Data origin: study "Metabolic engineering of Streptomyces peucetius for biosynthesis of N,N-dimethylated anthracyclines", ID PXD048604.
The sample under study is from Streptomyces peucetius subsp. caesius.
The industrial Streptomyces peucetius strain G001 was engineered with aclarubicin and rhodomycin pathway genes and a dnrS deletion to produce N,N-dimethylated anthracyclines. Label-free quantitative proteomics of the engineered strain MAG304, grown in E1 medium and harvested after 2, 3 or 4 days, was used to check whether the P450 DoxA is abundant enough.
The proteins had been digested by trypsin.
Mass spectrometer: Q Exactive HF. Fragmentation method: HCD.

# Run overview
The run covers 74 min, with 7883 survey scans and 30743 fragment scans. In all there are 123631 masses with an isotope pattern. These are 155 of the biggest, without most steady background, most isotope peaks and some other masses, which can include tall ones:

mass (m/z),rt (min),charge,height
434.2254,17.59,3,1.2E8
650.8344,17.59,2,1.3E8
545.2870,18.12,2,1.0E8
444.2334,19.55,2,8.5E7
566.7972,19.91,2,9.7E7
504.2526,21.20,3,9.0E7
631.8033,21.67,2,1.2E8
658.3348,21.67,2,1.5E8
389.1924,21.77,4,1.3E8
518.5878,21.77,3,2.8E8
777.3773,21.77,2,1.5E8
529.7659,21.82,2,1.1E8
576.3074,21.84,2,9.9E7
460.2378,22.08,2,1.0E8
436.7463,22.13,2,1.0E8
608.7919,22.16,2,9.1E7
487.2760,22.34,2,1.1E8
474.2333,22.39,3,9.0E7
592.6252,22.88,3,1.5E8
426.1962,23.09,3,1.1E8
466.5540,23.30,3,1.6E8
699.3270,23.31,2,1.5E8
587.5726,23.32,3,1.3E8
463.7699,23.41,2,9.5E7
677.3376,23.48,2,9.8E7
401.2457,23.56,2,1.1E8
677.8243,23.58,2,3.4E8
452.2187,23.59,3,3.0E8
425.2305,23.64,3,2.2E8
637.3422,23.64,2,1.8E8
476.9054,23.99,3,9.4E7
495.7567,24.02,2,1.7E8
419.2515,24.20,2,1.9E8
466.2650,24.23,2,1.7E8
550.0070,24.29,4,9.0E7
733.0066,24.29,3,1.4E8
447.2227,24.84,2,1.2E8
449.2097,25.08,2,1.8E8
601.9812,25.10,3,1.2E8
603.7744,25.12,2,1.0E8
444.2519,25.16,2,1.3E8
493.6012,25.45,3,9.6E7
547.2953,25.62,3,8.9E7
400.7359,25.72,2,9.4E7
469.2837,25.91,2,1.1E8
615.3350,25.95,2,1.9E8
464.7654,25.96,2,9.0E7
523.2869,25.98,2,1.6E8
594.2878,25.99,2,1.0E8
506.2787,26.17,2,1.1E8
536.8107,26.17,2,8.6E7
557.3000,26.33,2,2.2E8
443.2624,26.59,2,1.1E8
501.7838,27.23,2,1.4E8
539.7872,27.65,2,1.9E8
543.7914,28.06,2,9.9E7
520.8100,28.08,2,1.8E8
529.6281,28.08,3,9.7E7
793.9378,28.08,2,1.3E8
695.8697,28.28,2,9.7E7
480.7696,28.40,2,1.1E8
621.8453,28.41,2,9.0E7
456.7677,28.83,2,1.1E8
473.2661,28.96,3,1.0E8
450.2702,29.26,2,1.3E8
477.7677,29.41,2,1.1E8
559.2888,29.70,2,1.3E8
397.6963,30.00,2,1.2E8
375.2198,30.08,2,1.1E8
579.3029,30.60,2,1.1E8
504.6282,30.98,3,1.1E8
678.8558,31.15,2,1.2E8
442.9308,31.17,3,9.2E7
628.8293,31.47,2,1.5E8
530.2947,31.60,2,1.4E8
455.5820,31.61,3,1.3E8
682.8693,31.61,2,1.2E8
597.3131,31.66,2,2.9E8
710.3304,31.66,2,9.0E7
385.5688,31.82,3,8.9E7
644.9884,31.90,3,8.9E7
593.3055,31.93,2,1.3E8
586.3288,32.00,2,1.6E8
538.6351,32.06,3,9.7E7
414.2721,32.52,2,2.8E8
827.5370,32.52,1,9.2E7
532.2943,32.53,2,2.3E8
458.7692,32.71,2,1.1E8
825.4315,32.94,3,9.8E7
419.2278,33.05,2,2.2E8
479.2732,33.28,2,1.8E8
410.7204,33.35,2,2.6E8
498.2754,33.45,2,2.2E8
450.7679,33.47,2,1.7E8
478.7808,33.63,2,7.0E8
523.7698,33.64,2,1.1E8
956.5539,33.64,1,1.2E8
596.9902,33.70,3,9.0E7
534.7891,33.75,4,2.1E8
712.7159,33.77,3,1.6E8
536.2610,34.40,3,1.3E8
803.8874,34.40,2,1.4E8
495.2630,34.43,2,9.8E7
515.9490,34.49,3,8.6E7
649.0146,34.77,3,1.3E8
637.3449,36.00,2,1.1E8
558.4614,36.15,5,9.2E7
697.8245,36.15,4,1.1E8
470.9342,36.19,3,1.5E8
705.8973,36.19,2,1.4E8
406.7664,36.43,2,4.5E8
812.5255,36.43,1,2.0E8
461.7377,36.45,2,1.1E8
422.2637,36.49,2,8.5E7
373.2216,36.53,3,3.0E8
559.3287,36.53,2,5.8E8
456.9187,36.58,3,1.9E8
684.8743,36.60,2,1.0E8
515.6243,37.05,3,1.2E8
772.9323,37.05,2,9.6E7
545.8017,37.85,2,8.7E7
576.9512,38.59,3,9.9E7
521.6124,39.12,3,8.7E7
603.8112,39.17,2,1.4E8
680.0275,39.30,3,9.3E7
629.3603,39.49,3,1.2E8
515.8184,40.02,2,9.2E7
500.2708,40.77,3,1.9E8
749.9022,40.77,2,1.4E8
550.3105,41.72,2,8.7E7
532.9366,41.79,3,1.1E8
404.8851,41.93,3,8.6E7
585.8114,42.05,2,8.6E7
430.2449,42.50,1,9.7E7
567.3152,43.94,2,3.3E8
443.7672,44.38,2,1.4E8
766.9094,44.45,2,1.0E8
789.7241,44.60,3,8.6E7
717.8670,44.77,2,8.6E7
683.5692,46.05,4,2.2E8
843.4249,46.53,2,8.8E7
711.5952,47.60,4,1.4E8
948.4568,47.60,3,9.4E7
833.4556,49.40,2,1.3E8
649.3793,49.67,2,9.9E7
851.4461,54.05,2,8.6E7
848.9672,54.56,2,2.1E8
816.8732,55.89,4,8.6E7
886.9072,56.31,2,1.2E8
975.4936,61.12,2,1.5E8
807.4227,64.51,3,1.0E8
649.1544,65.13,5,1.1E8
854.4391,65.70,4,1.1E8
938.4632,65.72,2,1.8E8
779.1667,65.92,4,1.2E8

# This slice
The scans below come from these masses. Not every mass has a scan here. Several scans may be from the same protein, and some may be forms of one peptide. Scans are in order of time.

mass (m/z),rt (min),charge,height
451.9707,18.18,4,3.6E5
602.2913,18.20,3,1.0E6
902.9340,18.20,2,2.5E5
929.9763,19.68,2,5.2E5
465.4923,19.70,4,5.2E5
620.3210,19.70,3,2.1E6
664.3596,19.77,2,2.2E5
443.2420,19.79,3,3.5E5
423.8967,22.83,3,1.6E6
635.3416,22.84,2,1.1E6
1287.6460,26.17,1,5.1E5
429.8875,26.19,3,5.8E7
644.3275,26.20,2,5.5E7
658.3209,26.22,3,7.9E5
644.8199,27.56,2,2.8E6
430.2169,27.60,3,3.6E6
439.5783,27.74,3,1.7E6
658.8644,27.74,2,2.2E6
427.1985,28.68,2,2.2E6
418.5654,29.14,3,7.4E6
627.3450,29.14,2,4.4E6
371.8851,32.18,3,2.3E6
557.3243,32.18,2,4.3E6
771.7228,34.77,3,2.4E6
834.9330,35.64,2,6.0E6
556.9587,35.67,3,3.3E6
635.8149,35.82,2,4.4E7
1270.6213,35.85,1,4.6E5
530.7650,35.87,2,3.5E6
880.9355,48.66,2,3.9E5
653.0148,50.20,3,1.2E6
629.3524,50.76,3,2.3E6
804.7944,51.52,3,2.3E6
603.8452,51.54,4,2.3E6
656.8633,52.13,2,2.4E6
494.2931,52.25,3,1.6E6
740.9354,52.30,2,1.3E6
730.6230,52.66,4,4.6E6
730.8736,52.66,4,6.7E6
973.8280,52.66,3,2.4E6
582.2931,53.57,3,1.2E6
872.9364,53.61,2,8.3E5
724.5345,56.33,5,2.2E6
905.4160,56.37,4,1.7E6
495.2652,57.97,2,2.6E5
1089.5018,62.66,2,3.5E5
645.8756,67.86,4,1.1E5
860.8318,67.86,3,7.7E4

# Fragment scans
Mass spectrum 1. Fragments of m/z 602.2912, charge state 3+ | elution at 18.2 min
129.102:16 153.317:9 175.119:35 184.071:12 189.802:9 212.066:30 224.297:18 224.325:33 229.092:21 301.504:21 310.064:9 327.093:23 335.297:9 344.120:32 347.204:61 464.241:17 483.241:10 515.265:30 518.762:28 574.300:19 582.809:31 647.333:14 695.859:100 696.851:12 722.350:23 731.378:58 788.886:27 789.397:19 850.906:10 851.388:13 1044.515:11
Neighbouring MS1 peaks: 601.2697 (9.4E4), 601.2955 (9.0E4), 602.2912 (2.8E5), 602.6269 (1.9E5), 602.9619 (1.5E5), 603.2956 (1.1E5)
Explained peaks:
| m/z | ion |
|---|---|
| 175.12 | y1 +R |
| 347.20 | y3 +TA |
| 722.35 | y6 +PYD |
| 483.24 | y8++ +SR |
| 518.76 | y9++ +A |
| 582.81 | y10++ +K |
| 647.33 | y11++ +E |
| 695.86 | y12++ +P |
| 731.38 | y13++ +A |
| 788.89 | y14++ +D |
| 229.09 | b2 +NN |
| 344.12 | b3 +D |
| 574.30 | y10-NH3++ |
| 212.07 | b2-NH3 |
| 327.09 | b3-NH3 |
Hits:
1. NNDAPEKASRPYDTAR (0.99)

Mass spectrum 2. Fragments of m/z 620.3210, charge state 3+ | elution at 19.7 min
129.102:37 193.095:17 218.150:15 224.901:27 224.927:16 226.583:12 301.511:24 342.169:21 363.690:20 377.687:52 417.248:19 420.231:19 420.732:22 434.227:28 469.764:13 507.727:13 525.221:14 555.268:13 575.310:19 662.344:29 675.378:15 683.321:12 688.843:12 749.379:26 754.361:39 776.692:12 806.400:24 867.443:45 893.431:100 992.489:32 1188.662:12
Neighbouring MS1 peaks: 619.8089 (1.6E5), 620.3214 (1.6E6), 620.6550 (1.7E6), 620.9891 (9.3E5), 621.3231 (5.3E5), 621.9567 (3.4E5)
Explained peaks:
| m/z | ion |
|---|---|
| 218.15 | y2 +AK |
| 417.25 | y4 +AQ |
| 575.31 | y6 +GT |
| 662.34 | y7 +S |
| 749.38 | y8 +S |
| 806.40 | y9 +G |
| 893.43 | y10 +S |
| 992.49 | y11 +V |
| 555.27 | b5 |
| 683.32 | b7 +AG |
| 342.17 | b7++ |
| 754.36 | b8 +A |
| 377.69 | b8++ |
| 867.44 | b9 +I |
| 434.23 | b9++ |
| 129.10 | y1-H2O |
Hits:
1. KTMGHAGAIVSGSSGTAQAK (0.99)

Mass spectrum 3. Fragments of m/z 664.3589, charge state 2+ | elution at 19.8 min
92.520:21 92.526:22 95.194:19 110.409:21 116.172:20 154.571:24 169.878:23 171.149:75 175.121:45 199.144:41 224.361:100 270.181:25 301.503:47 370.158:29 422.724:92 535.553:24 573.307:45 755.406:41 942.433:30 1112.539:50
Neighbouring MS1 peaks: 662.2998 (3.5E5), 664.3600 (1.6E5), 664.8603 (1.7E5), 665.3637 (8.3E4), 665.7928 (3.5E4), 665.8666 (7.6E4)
Explained peaks:
| m/z | ion |
|---|---|
| 175.12 | y1 +R |
| 573.31 | y6 |
| 422.72 | y8++ +RD |
| 199.14 | b2 +VV |
| 270.18 | b3 +A |
| 755.41 | b7 |
| 942.43 | y9-NH3 |
| 1112.54 | y11-NH3 |
| 171.15 | a2 |
Hits:
1. VVAVDRDAQGAAR (0.90)

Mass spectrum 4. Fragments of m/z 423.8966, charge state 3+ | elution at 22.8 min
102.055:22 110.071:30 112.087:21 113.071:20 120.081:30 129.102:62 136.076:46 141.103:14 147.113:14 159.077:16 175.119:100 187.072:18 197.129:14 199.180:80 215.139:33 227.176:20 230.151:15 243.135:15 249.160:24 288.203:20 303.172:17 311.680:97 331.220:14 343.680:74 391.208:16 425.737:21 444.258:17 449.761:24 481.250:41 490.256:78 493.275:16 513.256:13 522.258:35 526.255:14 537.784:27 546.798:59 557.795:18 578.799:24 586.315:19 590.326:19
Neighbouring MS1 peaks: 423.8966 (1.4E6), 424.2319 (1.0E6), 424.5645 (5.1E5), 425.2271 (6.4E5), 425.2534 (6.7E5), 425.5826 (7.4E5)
Explained peaks:
| m/z | ion |
|---|---|
| 175.12 | y1 +R |
| 331.22 | y2 +R |
| 343.68 | y5++ +HAM(ox) |
| 522.26 | y8++ +EID |
| 578.80 | y9++ +I |
| 227.18 | b2 +II |
| 311.68 | y5-CH4SO++ |
| 490.26 | y8-CH4SO++ |
| 513.26 | y8-H2O++ |
| 546.80 | y9-CH4SO++ |
| 199.18 | a2 |
| 102.06 | imm. E |
| 110.07 | imm. H |
| 112.09 | imm. R-NH3 |
Hits:
1. IIEIDHAM(ox)RR (0.95)

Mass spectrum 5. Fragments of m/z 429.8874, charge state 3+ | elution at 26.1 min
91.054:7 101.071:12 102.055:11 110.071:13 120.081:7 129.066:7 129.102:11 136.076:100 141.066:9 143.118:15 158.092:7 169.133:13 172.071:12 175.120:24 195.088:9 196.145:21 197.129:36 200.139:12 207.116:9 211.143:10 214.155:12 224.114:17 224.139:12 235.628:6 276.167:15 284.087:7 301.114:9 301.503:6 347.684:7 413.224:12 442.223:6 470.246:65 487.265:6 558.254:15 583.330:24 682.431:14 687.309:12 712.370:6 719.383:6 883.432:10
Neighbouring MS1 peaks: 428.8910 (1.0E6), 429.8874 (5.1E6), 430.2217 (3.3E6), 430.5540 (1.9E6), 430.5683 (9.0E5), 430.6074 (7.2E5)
Explained peaks:
| m/z | ion |
|---|---|
| 175.12 | y1 +R |
| 276.17 | y2 +T |
| 413.22 | y3 +H |
| 207.12 | y3++ |
| 470.25 | y4 +G |
| 235.63 | y4++ |
| 583.33 | y5 +L |
| 712.37 | y6 +E |
| 883.43 | y8 +GN |
| 442.22 | y8++ |
| 158.09 | y1-NH3 |
| 347.68 | y6-H2O++ |
| 224.14 | b2-H2O |
| 687.31 | b6-H2O |
| 101.07 | a1 |
| 214.16 | a2 |
| 172.07 | internal GN |
| 195.09 | internal GH |
| 301.11 | internal GNE |
| 102.06 | imm. E |
| 110.07 | imm. H |
| 136.08 | imm. Y |
Hits:
1. QLYGNELGHTR (0.99)

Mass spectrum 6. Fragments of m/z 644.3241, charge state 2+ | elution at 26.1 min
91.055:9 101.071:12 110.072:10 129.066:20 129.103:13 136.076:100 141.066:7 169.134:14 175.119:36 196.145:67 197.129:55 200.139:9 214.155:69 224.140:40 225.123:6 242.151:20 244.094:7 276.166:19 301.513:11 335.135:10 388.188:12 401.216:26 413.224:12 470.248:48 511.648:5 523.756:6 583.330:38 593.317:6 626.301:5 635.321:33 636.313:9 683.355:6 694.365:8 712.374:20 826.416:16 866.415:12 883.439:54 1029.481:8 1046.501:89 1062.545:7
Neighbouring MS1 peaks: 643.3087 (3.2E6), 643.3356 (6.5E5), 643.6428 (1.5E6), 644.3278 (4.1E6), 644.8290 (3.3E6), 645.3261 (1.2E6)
The same neutral mass as scan 5, at another charge and at about the same time. Recurring here: that scan's y1, y2, y3, y4, y5, y6 and y8.
Explained peaks:
| m/z | ion |
|---|---|
| 175.12 | y1 +R |
| 276.17 | y2 +T |
| 413.22 | y3 +H |
| 470.25 | y4 +G |
| 583.33 | y5 +L |
| 712.37 | y6 +E |
| 826.42 | y7 +N |
| 883.44 | y8 +G |
| 1046.50 | y9 +Y |
| 523.76 | y9++ |
| 242.15 | b2 +QL |
| 694.37 | y6-H2O |
| 866.42 | y8-NH3 |
| 1029.48 | y9-NH3 |
| 224.14 | b2-H2O |
| 225.12 | b2-NH3 |
| 388.19 | b3-NH3 |
| 101.07 | a1 |
| 214.16 | a2 |
| 635.32 | precursor-H2O++ |
| 244.09 | internal NE |
| 335.14 | internal YGN |
| 110.07 | imm. H |
| 136.08 | imm. Y |
Hits:
1. QLYGNELGHTR (0.90)

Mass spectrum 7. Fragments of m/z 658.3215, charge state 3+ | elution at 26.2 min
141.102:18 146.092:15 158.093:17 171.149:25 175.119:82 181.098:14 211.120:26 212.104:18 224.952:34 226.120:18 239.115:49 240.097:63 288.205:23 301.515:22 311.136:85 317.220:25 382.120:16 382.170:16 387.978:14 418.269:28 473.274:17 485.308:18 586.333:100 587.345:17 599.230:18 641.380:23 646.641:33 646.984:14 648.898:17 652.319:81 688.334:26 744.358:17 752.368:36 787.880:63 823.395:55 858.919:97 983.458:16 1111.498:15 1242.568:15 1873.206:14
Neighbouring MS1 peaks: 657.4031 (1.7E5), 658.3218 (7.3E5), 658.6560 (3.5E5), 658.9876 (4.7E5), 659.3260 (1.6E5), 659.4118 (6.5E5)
Explained peaks:
| m/z | ion |
|---|---|
| 175.12 | y1 +R |
| 586.33 | y6 |
| 688.33 | y12++ |
| 752.37 | y13++ +Q |
| 787.88 | y14++ +A |
| 823.40 | y15++ +A |
| 858.92 | y16++ +A |
| 158.09 | y1-NH3 |
| 239.12 | b2-H2O |
| 240.10 | b2-NH3 |
| 311.14 | b3-NH3 |
| 382.17 | b4-NH3 |
| 1111.50 | b10-NH3 |
| 652.32 | precursor-H2O+++ |
| 226.12 | internal QP |
Hits:
1. QQAAAQMRDQMQPGTGVR (0.90)

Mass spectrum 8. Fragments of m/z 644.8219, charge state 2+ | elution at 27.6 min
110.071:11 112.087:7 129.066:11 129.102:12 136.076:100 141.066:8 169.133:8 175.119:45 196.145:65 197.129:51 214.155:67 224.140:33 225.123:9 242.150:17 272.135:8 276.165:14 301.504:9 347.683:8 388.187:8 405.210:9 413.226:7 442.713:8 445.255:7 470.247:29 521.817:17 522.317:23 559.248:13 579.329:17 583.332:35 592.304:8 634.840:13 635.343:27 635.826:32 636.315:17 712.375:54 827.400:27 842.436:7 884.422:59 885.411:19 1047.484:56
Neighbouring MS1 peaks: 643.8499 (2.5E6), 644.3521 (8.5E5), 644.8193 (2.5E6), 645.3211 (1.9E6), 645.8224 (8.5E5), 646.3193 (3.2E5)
Compared with scan 5, this peptide measures about 0.99 Da heavier. Recurring here: that scan's y1, y2, y3, y4, y5 and y6. Moved by the same mass, divided by the ion's charge: scan 5's y8 to 884.42, y8++ to 442.71.
Explained peaks:
| m/z | ion |
|---|---|
| 175.12 | y1 +R |
| 276.17 | y2 +T |
| 413.23 | y3 +H |
| 470.25 | y4 +G |
| 583.33 | y5 +L |
| 712.38 | y6 +E |
| 827.40 | y7 +N(deam) |
| 884.42 | y8 +G |
| 442.71 | y8++ |
| 1047.48 | y9 +Y |
| 242.15 | b2 +QL |
| 405.21 | b3 +Y |
| 347.68 | y6-H2O++ |
| 224.14 | b2-H2O |
| 225.12 | b2-NH3 |
| 388.19 | b3-NH3 |
| 559.25 | b5-H2O |
| 214.16 | a2 |
| 110.07 | imm. H |
| 112.09 | imm. R-NH3 |
| 136.08 | imm. Y |
Hits:
1. QLYGN(deam)ELGHTR (0.99)

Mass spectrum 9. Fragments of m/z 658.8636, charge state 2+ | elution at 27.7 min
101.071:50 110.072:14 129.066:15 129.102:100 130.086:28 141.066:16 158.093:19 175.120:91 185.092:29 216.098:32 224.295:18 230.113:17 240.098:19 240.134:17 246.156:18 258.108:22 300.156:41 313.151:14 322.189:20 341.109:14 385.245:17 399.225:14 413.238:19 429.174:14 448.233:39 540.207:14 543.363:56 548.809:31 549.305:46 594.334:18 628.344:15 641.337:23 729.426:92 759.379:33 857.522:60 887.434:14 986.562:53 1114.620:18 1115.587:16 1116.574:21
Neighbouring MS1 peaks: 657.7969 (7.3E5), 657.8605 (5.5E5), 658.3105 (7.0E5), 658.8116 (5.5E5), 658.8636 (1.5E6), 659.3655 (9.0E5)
Explained peaks:
| m/z | ion |
|---|---|
| 175.12 | y1 +R |
| 246.16 | y2 +A |
| 543.36 | y5 +ALL |
| 729.43 | y7 +AD |
| 857.52 | y8 +K |
| 986.56 | y9 +E |
| 1114.62 | y10 +Q |
| 158.09 | y1-NH3 |
| 548.81 | y10-H2O++ |
| 549.31 | y10-NH3++ |
| 185.09 | b2-H2O |
| 313.15 | b3-H2O |
| 230.11 | internal TQ |
| 240.10 | internal QE-H2O |
| 258.11 | internal QE |
| 300.16 | internal DAL |
| 413.24 | internal DALL |
| 101.07 | imm. Q |
Hits:
1. TTQEKADALLAR (0.99)
From: 3-hydroxyacyl-CoA dehydrogenase NAD-binding domain-containing protein (OGH68_32585, A0ABY6IG40)

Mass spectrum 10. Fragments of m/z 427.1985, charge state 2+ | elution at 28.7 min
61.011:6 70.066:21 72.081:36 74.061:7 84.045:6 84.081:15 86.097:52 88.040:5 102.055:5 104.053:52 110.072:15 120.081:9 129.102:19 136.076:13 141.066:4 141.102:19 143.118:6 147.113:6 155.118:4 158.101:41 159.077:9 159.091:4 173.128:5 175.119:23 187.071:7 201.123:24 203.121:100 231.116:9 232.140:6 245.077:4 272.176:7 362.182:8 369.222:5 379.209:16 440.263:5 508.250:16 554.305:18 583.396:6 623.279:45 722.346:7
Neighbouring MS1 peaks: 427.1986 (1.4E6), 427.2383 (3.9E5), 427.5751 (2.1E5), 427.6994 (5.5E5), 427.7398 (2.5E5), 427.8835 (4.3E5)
Explained peaks:
| m/z | ion |
|---|---|
| 175.12 | y1 +R |
| 232.14 | y2 +G |
| 379.21 | y3 +F |
| 508.25 | y4 +E |
| 623.28 | y5 +D |
| 722.35 | y6 +V |
| 231.12 | b2 +MV |
| 362.18 | y3-NH3 |
| 203.12 | a2 |
| 245.08 | internal DE |
| 72.08 | imm. V |
| 84.05 | imm. E-H2O |
| 88.04 | imm. D |
| 102.06 | imm. E |
| 104.05 | imm. M |
| 120.08 | imm. F |
Hits:
1. MVDEFGR (0.99)
From: 3-hydroxyacyl-CoA dehydrogenase NAD-binding domain-containing protein (OGH68_32585, A0ABY6IG40)

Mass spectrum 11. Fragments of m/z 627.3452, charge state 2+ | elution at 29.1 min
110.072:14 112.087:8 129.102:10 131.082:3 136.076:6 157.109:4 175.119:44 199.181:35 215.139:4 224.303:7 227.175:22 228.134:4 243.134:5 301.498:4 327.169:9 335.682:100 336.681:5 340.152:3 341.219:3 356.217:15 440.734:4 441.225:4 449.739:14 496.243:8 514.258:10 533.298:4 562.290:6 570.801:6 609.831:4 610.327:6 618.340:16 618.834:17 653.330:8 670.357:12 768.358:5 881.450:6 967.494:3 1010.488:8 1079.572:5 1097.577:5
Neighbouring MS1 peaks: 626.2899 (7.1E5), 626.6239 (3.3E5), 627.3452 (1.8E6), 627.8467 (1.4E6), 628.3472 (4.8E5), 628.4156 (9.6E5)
Against scan 4, the neutral mass is about 15.99 Da lighter. Recurring here: that scan's b2 and y1. Moved by the same mass, divided by the ion's charge: scan 4's y5++ to 335.68, y8++ to 514.26, y9++ to 570.80.
Explained peaks:
| m/z | ion |
|---|---|
| 175.12 | y1 +R |
| 533.30 | y4 +AMR |
| 670.36 | y5 +H |
| 335.68 | y5++ |
| 449.74 | y7++ +ID |
| 514.26 | y8++ +E |
| 570.80 | y9++ +I |
| 227.18 | b2 +II |
| 356.22 | b3 +E |
| 1079.57 | b9 |
| 157.11 | y1-H2O |
| 653.33 | y5-NH3 |
| 327.17 | y5-NH3++ |
| 768.36 | y6-NH3 |
| 881.45 | y7-NH3 |
| 440.73 | y7-H2O++ |
| 441.23 | y7-NH3++ |
| 1010.49 | y8-NH3 |
| 562.29 | y9-NH3++ |
| 199.18 | a2 |
| 618.34 | precursor-H2O++ |
| 618.83 | precursor-NH3++ |
| 215.14 | internal IE-CO |
| 243.13 | internal IE |
| 496.24 | internal HAMR |
| 110.07 | imm. H |
| 112.09 | imm. R-NH3 |
Hits:
1. IIEIDHAMRR (0.99)

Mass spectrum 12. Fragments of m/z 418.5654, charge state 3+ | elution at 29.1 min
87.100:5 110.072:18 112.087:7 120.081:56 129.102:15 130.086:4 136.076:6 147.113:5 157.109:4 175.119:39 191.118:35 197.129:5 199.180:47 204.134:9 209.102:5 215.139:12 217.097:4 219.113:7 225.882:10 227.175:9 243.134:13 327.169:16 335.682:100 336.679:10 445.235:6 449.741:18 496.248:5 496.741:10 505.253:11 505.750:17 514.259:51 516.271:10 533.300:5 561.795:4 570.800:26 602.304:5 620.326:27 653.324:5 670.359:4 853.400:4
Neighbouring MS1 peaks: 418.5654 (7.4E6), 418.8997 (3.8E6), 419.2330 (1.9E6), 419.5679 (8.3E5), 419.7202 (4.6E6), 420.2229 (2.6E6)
The same neutral mass as scan 11, in a different charge state and at about the same time. Recurring here: that scan's b2, y1, y4, y5, y5++, y7++, y8++ and y9++.
Explained peaks:
| m/z | ion |
|---|---|
| 175.12 | y1 +R |
| 533.30 | y4 +AMR |
| 670.36 | y5 +H |
| 335.68 | y5++ |
| 449.74 | y7++ +ID |
| 514.26 | y8++ +E |
| 570.80 | y9++ +I |
| 227.18 | b2 +II |
| 157.11 | y1-H2O |
| 445.24 | y3-NH3 |
| 516.27 | y4-NH3 |
| 653.32 | y5-NH3 |
| 327.17 | y5-NH3++ |
| 505.25 | y8-H2O++ |
| 505.75 | y8-NH3++ |
| 561.80 | y9-H2O++ |
| 199.18 | a2 |
| 209.10 | internal HA |
| 215.14 | internal IE-CO |
| 243.13 | internal IE |
| 496.25 | internal HAMR |
| 110.07 | imm. H |
| 112.09 | imm. R-NH3 |
Hits:
1. IIEIDHAMRR (0.99)

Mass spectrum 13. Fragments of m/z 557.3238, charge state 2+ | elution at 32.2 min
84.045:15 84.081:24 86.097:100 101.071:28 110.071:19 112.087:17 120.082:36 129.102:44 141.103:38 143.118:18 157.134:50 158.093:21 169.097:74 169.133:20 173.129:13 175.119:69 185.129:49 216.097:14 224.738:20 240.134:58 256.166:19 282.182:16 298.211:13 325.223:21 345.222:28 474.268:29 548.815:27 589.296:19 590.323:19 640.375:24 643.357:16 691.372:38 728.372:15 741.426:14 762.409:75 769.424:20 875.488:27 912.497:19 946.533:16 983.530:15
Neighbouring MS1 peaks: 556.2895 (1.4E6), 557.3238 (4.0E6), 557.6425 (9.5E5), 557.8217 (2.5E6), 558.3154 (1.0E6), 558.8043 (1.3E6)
Explained peaks:
| m/z | ion |
|---|---|
| 175.12 | y1 +R |
| 345.22 | y3 +LG |
| 474.27 | y4 +E |
| 589.30 | y5 +D |
| 185.13 | b2 +LA |
| 256.17 | b3 +A |
| 640.38 | b6 +LRD |
| 769.42 | b7 +E |
| 158.09 | y1-NH3 |
| 728.37 | y6-NH3 |
| 912.50 | y8-NH3 |
| 983.53 | y9-NH3 |
| 157.13 | a2 |
| 741.43 | a7 |
| 548.82 | precursor-NH3++ |
| 84.05 | imm. E-H2O |
| 86.10 | imm. L/I |
| 112.09 | imm. R-NH3 |
Hits:
1. LAALRDELGR (0.99)

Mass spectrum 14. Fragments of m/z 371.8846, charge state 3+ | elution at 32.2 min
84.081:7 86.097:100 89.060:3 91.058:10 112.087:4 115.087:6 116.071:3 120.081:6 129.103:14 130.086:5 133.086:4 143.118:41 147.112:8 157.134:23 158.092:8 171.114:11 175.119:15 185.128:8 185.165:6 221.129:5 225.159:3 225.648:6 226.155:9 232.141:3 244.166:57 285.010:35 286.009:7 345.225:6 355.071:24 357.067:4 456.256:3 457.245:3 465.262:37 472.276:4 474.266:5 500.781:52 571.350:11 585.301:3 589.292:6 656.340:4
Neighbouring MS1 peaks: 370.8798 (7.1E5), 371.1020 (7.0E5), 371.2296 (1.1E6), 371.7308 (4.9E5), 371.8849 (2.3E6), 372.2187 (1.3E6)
The same neutral mass as scan 13, at another charge and at about the same time. Shared peaks include scan 13's b2, y1, y3, y4 and y5.
Explained peaks:
| m/z | ion |
|---|---|
| 175.12 | y1 +R |
| 232.14 | y2 +G |
| 345.23 | y3 +L |
| 474.27 | y4 +E |
| 589.29 | y5 +D |
| 465.26 | y8++ +ALR |
| 500.78 | y9++ +A |
| 185.13 | b2 +LA |
| 158.09 | y1-NH3 |
| 456.26 | y4-H2O |
| 457.25 | y4-NH3 |
| 157.13 | a2 |
| 143.12 | internal LG-CO |
| 171.11 | internal LG |
| 86.10 | imm. L/I |
| 112.09 | imm. R-NH3 |
Hits:
1. LAALRDELGR (0.99)

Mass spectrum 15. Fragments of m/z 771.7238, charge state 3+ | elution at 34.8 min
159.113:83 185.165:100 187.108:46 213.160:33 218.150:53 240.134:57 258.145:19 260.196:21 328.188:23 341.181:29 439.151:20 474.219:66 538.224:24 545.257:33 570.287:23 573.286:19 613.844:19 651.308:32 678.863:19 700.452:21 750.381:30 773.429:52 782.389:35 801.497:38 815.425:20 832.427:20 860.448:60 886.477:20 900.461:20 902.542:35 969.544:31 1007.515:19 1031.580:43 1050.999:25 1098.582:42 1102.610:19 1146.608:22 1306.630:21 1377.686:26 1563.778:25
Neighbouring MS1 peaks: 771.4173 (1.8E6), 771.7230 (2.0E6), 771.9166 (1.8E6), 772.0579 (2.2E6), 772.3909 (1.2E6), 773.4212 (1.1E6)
Explained peaks:
| m/z | ion |
|---|---|
| 260.20 | y2 +LK |
| 700.45 | y6 |
| 801.50 | y7 +T |
| 902.54 | y8 +T |
| 1031.58 | y9 +E |
| 1146.61 | y10 +D |
| 1306.63 | y11 +C(cam) |
| 1377.69 | y12 +A |
| 1563.78 | y14 +SV |
| 782.39 | y14++ |
| 900.46 | y16++ +HV |
| 1051.00 | y19++ +DAD |
| 213.16 | b2 +LV |
| 328.19 | b3 +D |
| 651.31 | b6 +ADH |
| 750.38 | b7 +V |
| 1007.52 | b10 +SVA |
| 185.17 | a2 |
| 159.11 | internal VS-CO |
| 187.11 | internal VS |
| 240.13 | internal SVA-H2O |
| 258.15 | internal SVA |
Hits:
1. LVDADHVSVAC(cam)DETTGRVQLK (0.99)

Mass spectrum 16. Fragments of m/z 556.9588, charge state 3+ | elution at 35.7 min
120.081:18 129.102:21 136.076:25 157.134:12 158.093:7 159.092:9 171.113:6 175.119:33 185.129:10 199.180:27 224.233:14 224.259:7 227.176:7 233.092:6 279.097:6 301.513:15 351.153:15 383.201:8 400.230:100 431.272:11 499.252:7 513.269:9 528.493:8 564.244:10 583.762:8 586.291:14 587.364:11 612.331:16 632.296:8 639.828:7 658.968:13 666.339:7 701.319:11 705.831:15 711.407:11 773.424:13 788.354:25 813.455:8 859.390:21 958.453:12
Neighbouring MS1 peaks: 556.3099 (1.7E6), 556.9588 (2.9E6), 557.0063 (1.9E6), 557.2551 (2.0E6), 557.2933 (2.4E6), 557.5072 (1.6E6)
Explained peaks:
| m/z | ion |
|---|---|
| 175.12 | y1 +R |
| 400.23 | y3 +PQ |
| 586.29 | y5 +AD |
| 701.32 | y6 +D |
| 788.35 | y7 +S |
| 859.39 | y8 +A |
| 958.45 | y9 +V |
| 185.13 | b2 +LA |
| 513.27 | b6 |
| 612.33 | b7 +V |
| 711.41 | b8 +V |
| 158.09 | y1-NH3 |
| 383.20 | y3-NH3 |
| 157.13 | a2 |
| 171.11 | internal AV |
Hits:
1. LAEAGAVVVASDADPQR (0.99)

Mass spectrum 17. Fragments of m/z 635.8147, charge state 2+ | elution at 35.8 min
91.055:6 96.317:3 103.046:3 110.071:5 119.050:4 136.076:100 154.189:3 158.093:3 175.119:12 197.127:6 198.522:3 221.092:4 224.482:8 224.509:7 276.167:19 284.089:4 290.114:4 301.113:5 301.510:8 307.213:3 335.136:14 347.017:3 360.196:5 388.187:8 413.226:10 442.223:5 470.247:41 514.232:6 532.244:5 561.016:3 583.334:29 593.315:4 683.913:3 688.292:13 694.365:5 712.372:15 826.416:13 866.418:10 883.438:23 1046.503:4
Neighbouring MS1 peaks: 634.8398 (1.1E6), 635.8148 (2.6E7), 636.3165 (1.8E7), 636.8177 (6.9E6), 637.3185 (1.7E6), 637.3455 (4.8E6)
Compared with scan 6, the neutral mass is about 17.02 Da lighter. Shared peaks include that scan's y2, y3, y4, y5, y6, y7, y8 and y9.
Explained peaks:
| m/z | ion |
|---|---|
| 175.12 | y1 +R |
| 276.17 | y2 +T |
| 413.23 | y3 +H |
| 470.25 | y4 +G |
| 583.33 | y5 +L |
| 712.37 | y6 +E |
| 826.42 | y7 +N |
| 883.44 | y8 +G |
| 442.22 | y8++ |
| 1046.50 | y9 +Y |
| 388.19 | b3 +(pyro)-QLY |
| 688.29 | b6 +GNE |
| 158.09 | y1-NH3 |
| 694.37 | y6-H2O |
| 866.42 | y8-NH3 |
| 197.13 | a2 |
| 360.20 | a3 |
| 221.09 | internal YG |
| 301.11 | internal GNE |
| 335.14 | internal YGN |
| 110.07 | imm. H |
| 136.08 | imm. Y |
Hits:
1. (pyro)-QLYGNELGHTR (0.99)

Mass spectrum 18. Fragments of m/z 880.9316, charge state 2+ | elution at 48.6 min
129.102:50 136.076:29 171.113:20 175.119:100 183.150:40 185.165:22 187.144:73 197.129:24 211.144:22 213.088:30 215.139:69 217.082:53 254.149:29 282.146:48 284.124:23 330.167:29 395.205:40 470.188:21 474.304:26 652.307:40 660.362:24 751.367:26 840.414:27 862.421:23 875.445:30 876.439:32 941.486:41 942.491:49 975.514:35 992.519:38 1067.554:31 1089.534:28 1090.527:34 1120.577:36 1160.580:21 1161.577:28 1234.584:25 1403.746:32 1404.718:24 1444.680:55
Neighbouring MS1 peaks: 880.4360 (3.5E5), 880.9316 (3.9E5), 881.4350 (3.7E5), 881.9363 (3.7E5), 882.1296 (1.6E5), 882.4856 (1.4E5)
Explained peaks:
| m/z | ion |
|---|---|
| 175.12 | y1 +R |
| 474.30 | y4 +LVS |
| 660.36 | y6 +AD |
| 1067.55 | y10 |
| 992.52 | y9-H2O |
Hits:
1. WFGGM(ox)VGNHVADLVSR (0.90)
From: TIGR03842 family LLM class F420-dependent oxidoreductase (OGH68_30790, A0ABY6IHN0)

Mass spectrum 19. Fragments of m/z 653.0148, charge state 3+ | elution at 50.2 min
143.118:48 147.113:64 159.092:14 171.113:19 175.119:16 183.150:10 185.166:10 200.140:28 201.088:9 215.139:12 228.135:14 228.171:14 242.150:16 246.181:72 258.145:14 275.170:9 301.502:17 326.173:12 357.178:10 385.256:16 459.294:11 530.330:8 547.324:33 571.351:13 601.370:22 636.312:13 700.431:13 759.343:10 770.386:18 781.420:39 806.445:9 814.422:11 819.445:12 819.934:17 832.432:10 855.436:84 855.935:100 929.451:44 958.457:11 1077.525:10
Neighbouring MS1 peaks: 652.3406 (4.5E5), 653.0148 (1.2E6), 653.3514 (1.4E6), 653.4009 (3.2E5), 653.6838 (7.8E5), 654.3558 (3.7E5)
Explained peaks:
| m/z | ion |
|---|---|
| 147.11 | y1 +K |
| 275.17 | y2 +Q |
| 459.29 | y4 +AL |
| 530.33 | y5 +A |
| 601.37 | y6 +A |
| 700.43 | y7 +V |
| 242.15 | b3 +GAL |
| 958.46 | b10 |
| 258.15 | y2-NH3 |
Hits:
1. GALTDADKADVAEVAAALQK (0.90)

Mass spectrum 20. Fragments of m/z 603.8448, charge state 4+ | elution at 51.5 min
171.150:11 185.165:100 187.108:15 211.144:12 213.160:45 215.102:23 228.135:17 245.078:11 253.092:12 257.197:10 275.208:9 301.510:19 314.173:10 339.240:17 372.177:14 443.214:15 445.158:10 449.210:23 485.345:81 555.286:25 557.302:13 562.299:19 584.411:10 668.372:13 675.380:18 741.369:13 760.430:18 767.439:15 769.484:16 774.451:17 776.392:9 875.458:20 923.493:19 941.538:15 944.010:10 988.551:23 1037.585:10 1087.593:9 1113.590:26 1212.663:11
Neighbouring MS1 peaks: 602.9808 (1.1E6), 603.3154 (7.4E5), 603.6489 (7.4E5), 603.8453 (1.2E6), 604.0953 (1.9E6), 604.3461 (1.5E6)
Explained peaks:
| m/z | ion |
|---|---|
| 275.21 | y2 +KK |
| 485.35 | y4 +PL |
| 584.41 | y5 +V |
| 769.48 | y7 +GQ |
| 941.54 | y9 +GD |
| 1113.59 | y11 +GN(deam) |
| 557.30 | y11++ |
| 1212.66 | y12 +V |
| 944.01 | y18++ |
| 213.16 | b2 +IV |
| 257.20 | y2-H2O |
| 185.17 | a2 |
| 187.11 | internal VD-CO |
| 211.14 | internal PL |
| 215.10 | internal VD |
| 228.14 | internal QV |
| 253.09 | internal HD |
| 314.17 | internal VVD |
| 339.24 | internal PLK |
| 562.30 | internal PVHDI |
| 675.38 | internal PVHDII |
Hits:
1. IVVDVPVHDIIVGN(deam)GDGQVPLKK (0.85)

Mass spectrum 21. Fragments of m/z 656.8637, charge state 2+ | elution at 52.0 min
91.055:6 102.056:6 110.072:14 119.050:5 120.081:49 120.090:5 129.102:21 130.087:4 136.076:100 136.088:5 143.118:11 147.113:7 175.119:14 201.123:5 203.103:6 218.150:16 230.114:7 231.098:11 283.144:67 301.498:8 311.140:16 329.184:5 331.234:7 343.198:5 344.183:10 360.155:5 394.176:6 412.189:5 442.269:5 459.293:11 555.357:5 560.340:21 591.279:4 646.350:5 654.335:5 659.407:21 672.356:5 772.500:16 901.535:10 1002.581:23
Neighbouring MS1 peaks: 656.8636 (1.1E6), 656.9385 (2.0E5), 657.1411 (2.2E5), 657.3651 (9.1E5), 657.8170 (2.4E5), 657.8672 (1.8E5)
Explained peaks:
| m/z | ion |
|---|---|
| 147.11 | y1 +K |
| 218.15 | y2 +A |
| 331.23 | y3 +I |
| 459.29 | y5 +GA |
| 560.34 | y6 +T |
| 659.41 | y7 +V |
| 772.50 | y8 +L |
| 901.54 | y9 +E |
| 1002.58 | y10 +T |
| 311.14 | b2 +YF |
| 412.19 | b3 +T |
| 129.10 | y1-H2O |
| 130.09 | y1-NH3 |
| 201.12 | y2-NH3 |
| 442.27 | y5-NH3 |
| 394.18 | b3-H2O |
| 283.14 | a2 |
| 203.10 | internal TE-CO |
| 230.11 | internal TGA |
| 231.10 | internal TE |
| 329.18 | internal VTGA |
| 343.20 | internal TGAI |
| 344.18 | internal TEL |
| 102.06 | imm. E |
| 120.08 | imm. F |
| 136.08 | imm. Y |
Hits:
1. YFTELVTGAIAK (0.99)
From: 3-hydroxyacyl-CoA dehydrogenase NAD-binding domain-containing protein (OGH68_32585, A0ABY6IG40)

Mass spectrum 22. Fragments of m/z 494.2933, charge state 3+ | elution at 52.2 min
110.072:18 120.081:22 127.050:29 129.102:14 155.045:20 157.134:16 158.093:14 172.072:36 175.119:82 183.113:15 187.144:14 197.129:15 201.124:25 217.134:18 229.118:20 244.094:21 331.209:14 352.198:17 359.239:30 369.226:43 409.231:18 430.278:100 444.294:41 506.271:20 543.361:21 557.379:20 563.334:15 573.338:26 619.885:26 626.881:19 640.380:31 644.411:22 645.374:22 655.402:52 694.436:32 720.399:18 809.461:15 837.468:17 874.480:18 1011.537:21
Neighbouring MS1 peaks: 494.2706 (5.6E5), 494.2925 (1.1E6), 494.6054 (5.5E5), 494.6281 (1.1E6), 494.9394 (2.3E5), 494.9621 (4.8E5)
Explained peaks:
| m/z | ion |
|---|---|
| 175.12 | y1 +R |
| 359.24 | y3 +AL |
| 430.28 | y4 +A |
| 543.36 | y5 +L |
| 644.41 | y6 +T |
| 563.33 | y10++ |
| 619.89 | y11++ +L |
| 655.40 | y12++ +A |
| 172.07 | b2 +GN |
| 837.47 | b8 |
| 158.09 | y1-NH3 |
| 155.05 | b2-NH3 |
| 645.37 | b13-NH3++ |
| 809.46 | a8 |
Hits:
1. GNALRLPDTLAALR (0.99)

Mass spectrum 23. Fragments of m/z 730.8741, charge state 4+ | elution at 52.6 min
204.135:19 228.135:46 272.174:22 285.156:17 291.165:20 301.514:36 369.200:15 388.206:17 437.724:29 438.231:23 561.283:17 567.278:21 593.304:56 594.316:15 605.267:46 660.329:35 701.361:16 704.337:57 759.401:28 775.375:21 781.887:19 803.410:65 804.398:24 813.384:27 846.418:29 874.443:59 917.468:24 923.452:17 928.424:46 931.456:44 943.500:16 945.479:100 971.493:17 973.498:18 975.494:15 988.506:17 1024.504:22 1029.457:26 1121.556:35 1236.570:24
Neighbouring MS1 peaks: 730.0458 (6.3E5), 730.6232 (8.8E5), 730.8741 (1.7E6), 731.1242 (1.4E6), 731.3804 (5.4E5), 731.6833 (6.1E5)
Explained peaks:
| m/z | ion |
|---|---|
| 204.14 | y2 +GK |
| 291.17 | y3 +S |
| 438.23 | y4 +F |
| 567.28 | y5 +E |
| 1121.56 | y10 |
| 561.28 | y10++ |
| 1236.57 | y11 +D |
| 781.89 | y14++ +NLV |
| 931.46 | y17++ +GNQ |
| 605.27 | b5 |
| 704.34 | b6 +V |
| 803.41 | b7 +V |
| 874.44 | b8 +A |
| 437.72 | b8++ |
| 945.48 | b9 +A |
| 228.14 | internal NL |
| 285.16 | internal IGN |
Hits:
1. AFRDDVVAAIGNQNLVDVRSPDEFSGK via the M+1 peak (0.98)

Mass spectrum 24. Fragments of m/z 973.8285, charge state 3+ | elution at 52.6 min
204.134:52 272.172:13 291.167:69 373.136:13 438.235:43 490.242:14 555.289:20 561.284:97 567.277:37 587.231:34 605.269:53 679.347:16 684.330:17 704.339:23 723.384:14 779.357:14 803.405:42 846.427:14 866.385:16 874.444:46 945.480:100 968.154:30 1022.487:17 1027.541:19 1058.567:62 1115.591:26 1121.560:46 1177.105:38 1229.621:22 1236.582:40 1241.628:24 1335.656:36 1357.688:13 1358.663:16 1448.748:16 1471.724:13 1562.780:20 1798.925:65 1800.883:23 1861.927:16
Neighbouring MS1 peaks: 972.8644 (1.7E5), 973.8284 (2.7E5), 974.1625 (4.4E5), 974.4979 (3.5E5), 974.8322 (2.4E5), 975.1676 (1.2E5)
Explained peaks:
| m/z | ion |
|---|---|
| 204.13 | y2 +GK |
| 291.17 | y3 +S |
| 438.24 | y4 +F |
| 567.28 | y5 +E |
| 779.36 | y7 +PD |
| 866.39 | y8 +S |
| 1022.49 | y9 +R |
| 1121.56 | y10 +V |
| 561.28 | y10++ |
| 1236.58 | y11 +D |
| 1335.66 | y12 +V |
| 1448.75 | y13 +L |
| 1562.78 | y14 +N |
| 1861.93 | y17 +GNQ |
| 490.24 | b4 |
| 605.27 | b5 +D |
| 704.34 | b6 +V |
| 803.41 | b7 +V |
| 874.44 | b8 +A |
| 945.48 | b9 +A |
| 1058.57 | b10 +I |
| 1115.59 | b11 +G |
| 1229.62 | b12 +N |
| 1357.69 | b13 +Q |
| 679.35 | b13++ |
| 1471.72 | b14 +N |
| 1798.93 | b17 +LVD |
| 1027.54 | b19++ +VR |
| 1177.11 | b22++ +SPD |
| 1241.63 | b23++ +E |
| 1358.66 | b25++ +FS |
| 968.15 | precursor-NH3+++ |
Hits:
1. AFRDDVVAAIGNQNLVDVRSPDEFSGK (0.99)

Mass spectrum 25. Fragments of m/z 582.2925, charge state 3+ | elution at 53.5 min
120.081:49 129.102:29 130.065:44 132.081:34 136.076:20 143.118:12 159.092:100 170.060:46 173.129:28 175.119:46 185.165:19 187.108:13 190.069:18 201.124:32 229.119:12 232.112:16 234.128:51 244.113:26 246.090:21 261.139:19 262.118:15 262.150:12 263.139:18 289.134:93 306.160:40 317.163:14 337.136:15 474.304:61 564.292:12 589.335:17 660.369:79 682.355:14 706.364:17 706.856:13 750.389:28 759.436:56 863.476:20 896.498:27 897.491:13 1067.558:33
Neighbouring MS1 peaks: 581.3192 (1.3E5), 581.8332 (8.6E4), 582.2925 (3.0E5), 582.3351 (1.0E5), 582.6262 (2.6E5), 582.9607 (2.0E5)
Relative to scan 18, this peptide measures about 15.99 Da lighter. Shared peaks include scan 18's y1, y4, y6 and y10.
Explained peaks:
| m/z | ion |
|---|---|
| 175.12 | y1 +R |
| 262.15 | y2 +S |
| 474.30 | y4 +LV |
| 589.34 | y5 +D |
| 660.37 | y6 +A |
| 759.44 | y7 +V |
| 896.50 | y8 +H |
| 1067.56 | y10 +GN |
| 706.36 | y14++ |
| 306.16 | a2 |
| 187.11 | internal VS |
| 201.12 | internal DL-CO |
| 229.12 | internal DL |
| 246.09 | internal GGM |
| 262.12 | internal FGG |
| 120.08 | imm. F |
| 159.09 | imm. W |
Hits:
1. WFGGMVGNHVADLVSR (0.99)
From: TIGR03842 family LLM class F420-dependent oxidoreductase (OGH68_30790, A0ABY6IHN0)

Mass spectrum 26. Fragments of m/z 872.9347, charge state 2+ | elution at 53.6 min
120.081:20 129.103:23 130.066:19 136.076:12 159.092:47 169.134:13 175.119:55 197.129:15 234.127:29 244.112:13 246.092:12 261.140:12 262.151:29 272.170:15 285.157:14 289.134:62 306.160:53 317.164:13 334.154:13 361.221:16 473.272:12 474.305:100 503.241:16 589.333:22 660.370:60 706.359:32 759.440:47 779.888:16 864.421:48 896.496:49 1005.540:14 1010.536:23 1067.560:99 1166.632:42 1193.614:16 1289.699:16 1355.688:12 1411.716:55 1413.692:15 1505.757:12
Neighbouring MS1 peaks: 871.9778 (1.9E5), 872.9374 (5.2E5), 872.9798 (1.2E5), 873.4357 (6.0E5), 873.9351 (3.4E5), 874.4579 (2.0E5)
Same neutral mass as scan 25, at another charge and at about the same time. Shared peaks include scan 25's y2, y4, y5, y6, y7, y8, y10 and y14++.
Explained peaks:
| m/z | ion |
|---|---|
| 175.12 | y1 +R |
| 262.15 | y2 +S |
| 361.22 | y3 +V |
| 474.31 | y4 +L |
| 589.33 | y5 +D |
| 660.37 | y6 +A |
| 759.44 | y7 +V |
| 896.50 | y8 +H |
| 1010.54 | y9 +N |
| 1067.56 | y10 +G |
| 1166.63 | y11 +V |
| 1411.72 | y14 +GGM |
| 706.36 | y14++ |
| 779.89 | y15++ +F |
| 334.15 | b2 +WF |
| 306.16 | a2 |
| 864.42 | precursor-NH3++ |
| 246.09 | internal GGM |
| 120.08 | imm. F |
| 159.09 | imm. W |
Hits:
1. WFGGMVGNHVADLVSR (0.99)
From: TIGR03842 family LLM class F420-dependent oxidoreductase (OGH68_30790, A0ABY6IHN0)

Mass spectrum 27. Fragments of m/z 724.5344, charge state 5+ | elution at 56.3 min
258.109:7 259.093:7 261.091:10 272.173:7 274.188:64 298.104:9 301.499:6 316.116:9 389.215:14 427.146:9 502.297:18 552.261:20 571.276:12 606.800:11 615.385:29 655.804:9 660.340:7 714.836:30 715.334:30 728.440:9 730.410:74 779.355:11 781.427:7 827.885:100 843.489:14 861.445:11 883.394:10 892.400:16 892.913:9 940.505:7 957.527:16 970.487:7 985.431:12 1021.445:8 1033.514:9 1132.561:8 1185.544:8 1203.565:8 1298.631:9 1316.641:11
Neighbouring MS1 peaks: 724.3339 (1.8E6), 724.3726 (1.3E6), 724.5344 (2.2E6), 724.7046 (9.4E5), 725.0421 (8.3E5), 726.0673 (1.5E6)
Explained peaks:
| m/z | ion |
|---|---|
| 571.28 | y10++ |
| 606.80 | y11++ +A |
| 714.84 | y13++ +SE |
| 779.36 | y14++ +E |
| 827.89 | y15++ +P |
| 552.26 | y15+++ |
| 892.40 | y16++ +E |
| 985.43 | y18++ +GE |
| 316.12 | b3 +EAD |
| 1203.57 | b11 |
| 1316.64 | b12 +L |
| 883.39 | y16-H2O++ |
| 298.10 | b3-H2O |
| 427.15 | b4-H2O |
| 1185.54 | b11-H2O |
| 1298.63 | b12-H2O |
| 715.33 | b13-H2O++ |
| 1021.45 | b19-H2O++ |
| 258.11 | internal EAG |
| 259.09 | internal EE |
| 261.09 | internal ME |
Hits:
1. EADEVN(deam)ARFVALMEAGEEPESEAAMAAAEEHRR via the M+2 peak (0.90)

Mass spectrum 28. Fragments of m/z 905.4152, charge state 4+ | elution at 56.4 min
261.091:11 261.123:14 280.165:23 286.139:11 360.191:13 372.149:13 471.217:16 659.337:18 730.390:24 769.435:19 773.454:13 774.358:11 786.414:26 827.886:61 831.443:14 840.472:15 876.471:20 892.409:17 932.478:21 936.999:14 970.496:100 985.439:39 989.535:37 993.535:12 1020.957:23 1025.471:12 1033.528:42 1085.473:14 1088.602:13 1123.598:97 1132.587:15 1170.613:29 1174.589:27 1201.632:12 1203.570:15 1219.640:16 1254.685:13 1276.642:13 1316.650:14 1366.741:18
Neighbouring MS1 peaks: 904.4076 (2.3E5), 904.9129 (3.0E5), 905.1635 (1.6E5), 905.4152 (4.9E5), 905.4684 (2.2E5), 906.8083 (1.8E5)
Explained peaks:
| m/z | ion |
|---|---|
| 827.89 | y15++ |
| 892.41 | y16++ +E |
| 985.44 | y18++ +GE |
| 1020.96 | y19++ +A |
| 1085.47 | y20++ +E |
| 1203.57 | b11 |
| 1316.65 | b12 +L |
Hits:
1. EADEVN(deam)ARFVALMEAGEEPESEAAMAAAEEHRR via the M+2 peak (0.60)

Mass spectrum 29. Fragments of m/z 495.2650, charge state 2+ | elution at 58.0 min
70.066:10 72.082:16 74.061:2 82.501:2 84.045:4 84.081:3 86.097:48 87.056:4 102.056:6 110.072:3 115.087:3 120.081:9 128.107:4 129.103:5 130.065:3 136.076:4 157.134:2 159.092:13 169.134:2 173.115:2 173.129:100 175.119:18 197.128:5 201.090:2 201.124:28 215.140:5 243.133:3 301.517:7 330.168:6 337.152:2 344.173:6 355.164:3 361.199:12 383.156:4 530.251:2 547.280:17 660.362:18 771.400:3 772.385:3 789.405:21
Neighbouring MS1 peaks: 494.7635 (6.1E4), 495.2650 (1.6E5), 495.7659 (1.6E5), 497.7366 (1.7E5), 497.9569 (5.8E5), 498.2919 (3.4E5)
Explained peaks:
| m/z | ion |
|---|---|
| 175.12 | y1 +R |
| 361.20 | y2 +W |
| 547.28 | y3 +W |
| 660.36 | y4 +L |
| 789.41 | y5 +E |
| 201.12 | b2 +SL |
| 330.17 | b3 +E |
| 344.17 | y2-NH3 |
| 530.25 | y3-NH3 |
| 771.40 | y5-H2O |
| 772.39 | y5-NH3 |
| 173.13 | a2 |
| 215.14 | internal LE-CO |
| 243.13 | internal LE |
| 84.05 | imm. E-H2O |
| 86.10 | imm. L/I |
| 102.06 | imm. E |
| 159.09 | imm. W |
Hits:
1. SLELWWR (0.99)
From: 3-oxoacyl-ACP synthase (OGH68_27415, A0ABY6IG39)

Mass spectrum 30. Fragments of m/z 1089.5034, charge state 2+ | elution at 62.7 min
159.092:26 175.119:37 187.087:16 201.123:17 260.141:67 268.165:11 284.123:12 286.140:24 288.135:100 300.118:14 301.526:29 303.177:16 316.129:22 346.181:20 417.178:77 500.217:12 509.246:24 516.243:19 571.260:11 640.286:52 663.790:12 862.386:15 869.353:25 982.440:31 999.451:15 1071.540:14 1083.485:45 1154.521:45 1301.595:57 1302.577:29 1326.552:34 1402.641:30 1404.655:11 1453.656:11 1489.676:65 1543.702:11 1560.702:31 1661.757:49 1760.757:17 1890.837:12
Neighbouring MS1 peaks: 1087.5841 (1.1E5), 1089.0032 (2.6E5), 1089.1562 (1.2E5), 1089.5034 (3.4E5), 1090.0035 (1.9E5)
Explained peaks:
| m/z | ion |
|---|---|
| 175.12 | y1 +R |
| 346.18 | y3 +GN |
| 509.25 | y4 +Y |
| 640.29 | y5 +M |
| 869.35 | y7 +ND |
| 982.44 | y8 +L |
| 1083.49 | y9 +T |
| 1154.52 | y10 +A |
| 1301.60 | y11 +F |
| 1402.64 | y12 +T |
| 1489.68 | y13 +S |
| 1560.70 | y14 +A |
| 1661.76 | y15 +T |
| 288.14 | b2 +TW |
| 417.18 | b3 +E |
| 516.24 | b4 +V |
| 1543.70 | y14-NH3 |
| 260.14 | a2 |
| 201.12 | internal VT |
| 316.13 | internal WE |
| 159.09 | imm. W |
Hits:
1. TWEVTASTFATLNDMYGNR via the M+1 peak (0.99)
From: TIGR03842 family LLM class F420-dependent oxidoreductase (OGH68_30790, A0ABY6IHN0)

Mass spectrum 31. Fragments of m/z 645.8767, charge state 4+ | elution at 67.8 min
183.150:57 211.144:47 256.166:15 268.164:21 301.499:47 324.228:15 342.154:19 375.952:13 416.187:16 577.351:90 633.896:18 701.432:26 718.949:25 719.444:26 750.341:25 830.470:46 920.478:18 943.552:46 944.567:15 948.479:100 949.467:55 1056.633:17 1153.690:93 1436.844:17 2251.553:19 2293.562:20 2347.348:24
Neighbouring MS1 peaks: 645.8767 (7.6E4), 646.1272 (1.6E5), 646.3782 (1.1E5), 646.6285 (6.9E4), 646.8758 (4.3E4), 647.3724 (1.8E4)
Explained peaks:
| m/z | ion |
|---|---|
| 701.43 | y6 |
| 830.47 | y7 +E |
| 943.55 | y8 +L |
| 1056.63 | y9 +L |
| 1153.69 | y10 +P |
| 577.35 | y10++ |
| 633.90 | y11++ +L |
| 718.95 | y13++ +AV |
| 256.17 | b3 +VVG |
| 948.48 | b8 |
| 920.48 | a8 |
| 183.15 | internal LP-CO |
| 211.14 | internal LP |
| 268.16 | internal PVA |
| 324.23 | internal LPL |
| 342.15 | internal GFH |
| 719.44 | y13++ isotope |
Hits:
1. VVGFHFFNPVAVLPLLEIVRGEK (0.90)

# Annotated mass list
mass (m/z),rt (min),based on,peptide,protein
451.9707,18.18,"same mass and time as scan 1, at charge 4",NNDAPEKASRPYDTAR,-
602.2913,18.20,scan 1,NNDAPEKASRPYDTAR,-
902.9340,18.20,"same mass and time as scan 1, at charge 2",NNDAPEKASRPYDTAR,-
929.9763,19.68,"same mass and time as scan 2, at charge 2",KTMGHAGAIVSGSSGTAQAK,-
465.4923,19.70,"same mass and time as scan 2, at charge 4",KTMGHAGAIVSGSSGTAQAK,-
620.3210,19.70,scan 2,KTMGHAGAIVSGSSGTAQAK,-
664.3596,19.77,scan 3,VVAVDRDAQGAAR,-
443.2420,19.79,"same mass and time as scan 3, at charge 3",VVAVDRDAQGAAR,-
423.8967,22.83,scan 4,IIEIDHAM(ox)RR,-
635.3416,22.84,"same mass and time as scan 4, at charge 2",IIEIDHAM(ox)RR,-
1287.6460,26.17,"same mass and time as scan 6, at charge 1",QLYGNELGHTR,-
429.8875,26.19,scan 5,QLYGNELGHTR,-
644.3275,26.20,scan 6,QLYGNELGHTR,-
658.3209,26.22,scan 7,QQAAAQMRDQMQPGTGVR,-
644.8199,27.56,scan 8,QLYGN(deam)ELGHTR,-
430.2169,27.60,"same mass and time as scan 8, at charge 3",QLYGN(deam)ELGHTR,-
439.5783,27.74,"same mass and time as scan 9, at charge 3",TTQEKADALLAR,3-hydroxyacyl-CoA dehydrogenase NAD-binding domain-containing protein (A0ABY6IG40)
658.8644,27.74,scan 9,TTQEKADALLAR,3-hydroxyacyl-CoA dehydrogenase NAD-binding domain-containing protein (A0ABY6IG40)
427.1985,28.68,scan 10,MVDEFGR,3-hydroxyacyl-CoA dehydrogenase NAD-binding domain-containing protein (A0ABY6IG40)
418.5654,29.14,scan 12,IIEIDHAMRR,-
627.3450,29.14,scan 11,IIEIDHAMRR,-
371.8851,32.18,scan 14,LAALRDELGR,-
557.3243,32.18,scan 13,LAALRDELGR,-
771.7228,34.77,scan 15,LVDADHVSVAC(cam)DETTGRVQLK,-
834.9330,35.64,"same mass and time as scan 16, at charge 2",LAEAGAVVVASDADPQR,-
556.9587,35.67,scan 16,LAEAGAVVVASDADPQR,-
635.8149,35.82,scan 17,(pyro)-QLYGNELGHTR,-
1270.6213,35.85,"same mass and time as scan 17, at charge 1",(pyro)-QLYGNELGHTR,-
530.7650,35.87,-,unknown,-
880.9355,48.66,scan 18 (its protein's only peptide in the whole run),WFGGM(ox)VGNHVADLVSR,TIGR03842 family LLM class F420-dependent oxidoreductase (A0ABY6IHN0) (rests on one peptide)
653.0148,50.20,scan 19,GALTDADKADVAEVAAALQK,-
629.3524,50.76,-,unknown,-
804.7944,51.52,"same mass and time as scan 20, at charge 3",IVVDVPVHDIIVGN(deam)GDGQVPLKK,-
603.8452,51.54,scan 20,IVVDVPVHDIIVGN(deam)GDGQVPLKK,-
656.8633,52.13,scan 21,YFTELVTGAIAK,3-hydroxyacyl-CoA dehydrogenase NAD-binding domain-containing protein (A0ABY6IG40)
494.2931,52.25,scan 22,GNALRLPDTLAALR,-
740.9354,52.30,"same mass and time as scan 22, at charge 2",GNALRLPDTLAALR,-
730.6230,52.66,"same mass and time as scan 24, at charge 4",AFRDDVVAAIGNQNLVDVRSPDEFSGK,-
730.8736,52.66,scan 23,AFRDDVVAAIGNQNLVDVRSPDEFSGK via the M+1 peak,-
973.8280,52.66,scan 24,AFRDDVVAAIGNQNLVDVRSPDEFSGK,-
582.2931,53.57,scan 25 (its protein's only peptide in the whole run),WFGGMVGNHVADLVSR,TIGR03842 family LLM class F420-dependent oxidoreductase (A0ABY6IHN0) (rests on one peptide)
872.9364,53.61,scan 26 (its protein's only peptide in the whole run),WFGGMVGNHVADLVSR,TIGR03842 family LLM class F420-dependent oxidoreductase (A0ABY6IHN0) (rests on one peptide)
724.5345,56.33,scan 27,EADEVN(deam)ARFVALMEAGEEPESEAAMAAAEEHRR via the M+2 peak,-
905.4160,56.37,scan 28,EADEVN(deam)ARFVALMEAGEEPESEAAMAAAEEHRR via the M+2 peak (uncertain),-
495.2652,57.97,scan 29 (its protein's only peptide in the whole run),SLELWWR,3-oxoacyl-ACP synthase (A0ABY6IG39) (rests on one peptide)
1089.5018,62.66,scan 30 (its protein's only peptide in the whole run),TWEVTASTFATLNDMYGNR via the M+1 peak,TIGR03842 family LLM class F420-dependent oxidoreductase (A0ABY6IHN0) (rests on one peptide)
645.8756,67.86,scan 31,VVGFHFFNPVAVLPLLEIVRGEK,-
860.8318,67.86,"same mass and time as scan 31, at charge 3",VVGFHFFNPVAVLPLLEIVRGEK,-

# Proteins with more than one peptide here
- Scans 9, 10 and 21: 3 peptides of 3-hydroxyacyl-CoA dehydrogenase NAD-binding domain-containing protein (OGH68_32585, A0ABY6IG40). These scans cover residues 281-292, 376-387 and 585-591 of its 724 residues.
- Scans 18, 25, 26 and 30: 2 peptides of TIGR03842 family LLM class F420-dependent oxidoreductase (OGH68_30790, A0ABY6IHN0). These scans cover residues 70-88 and 222-237 of its 333 residues.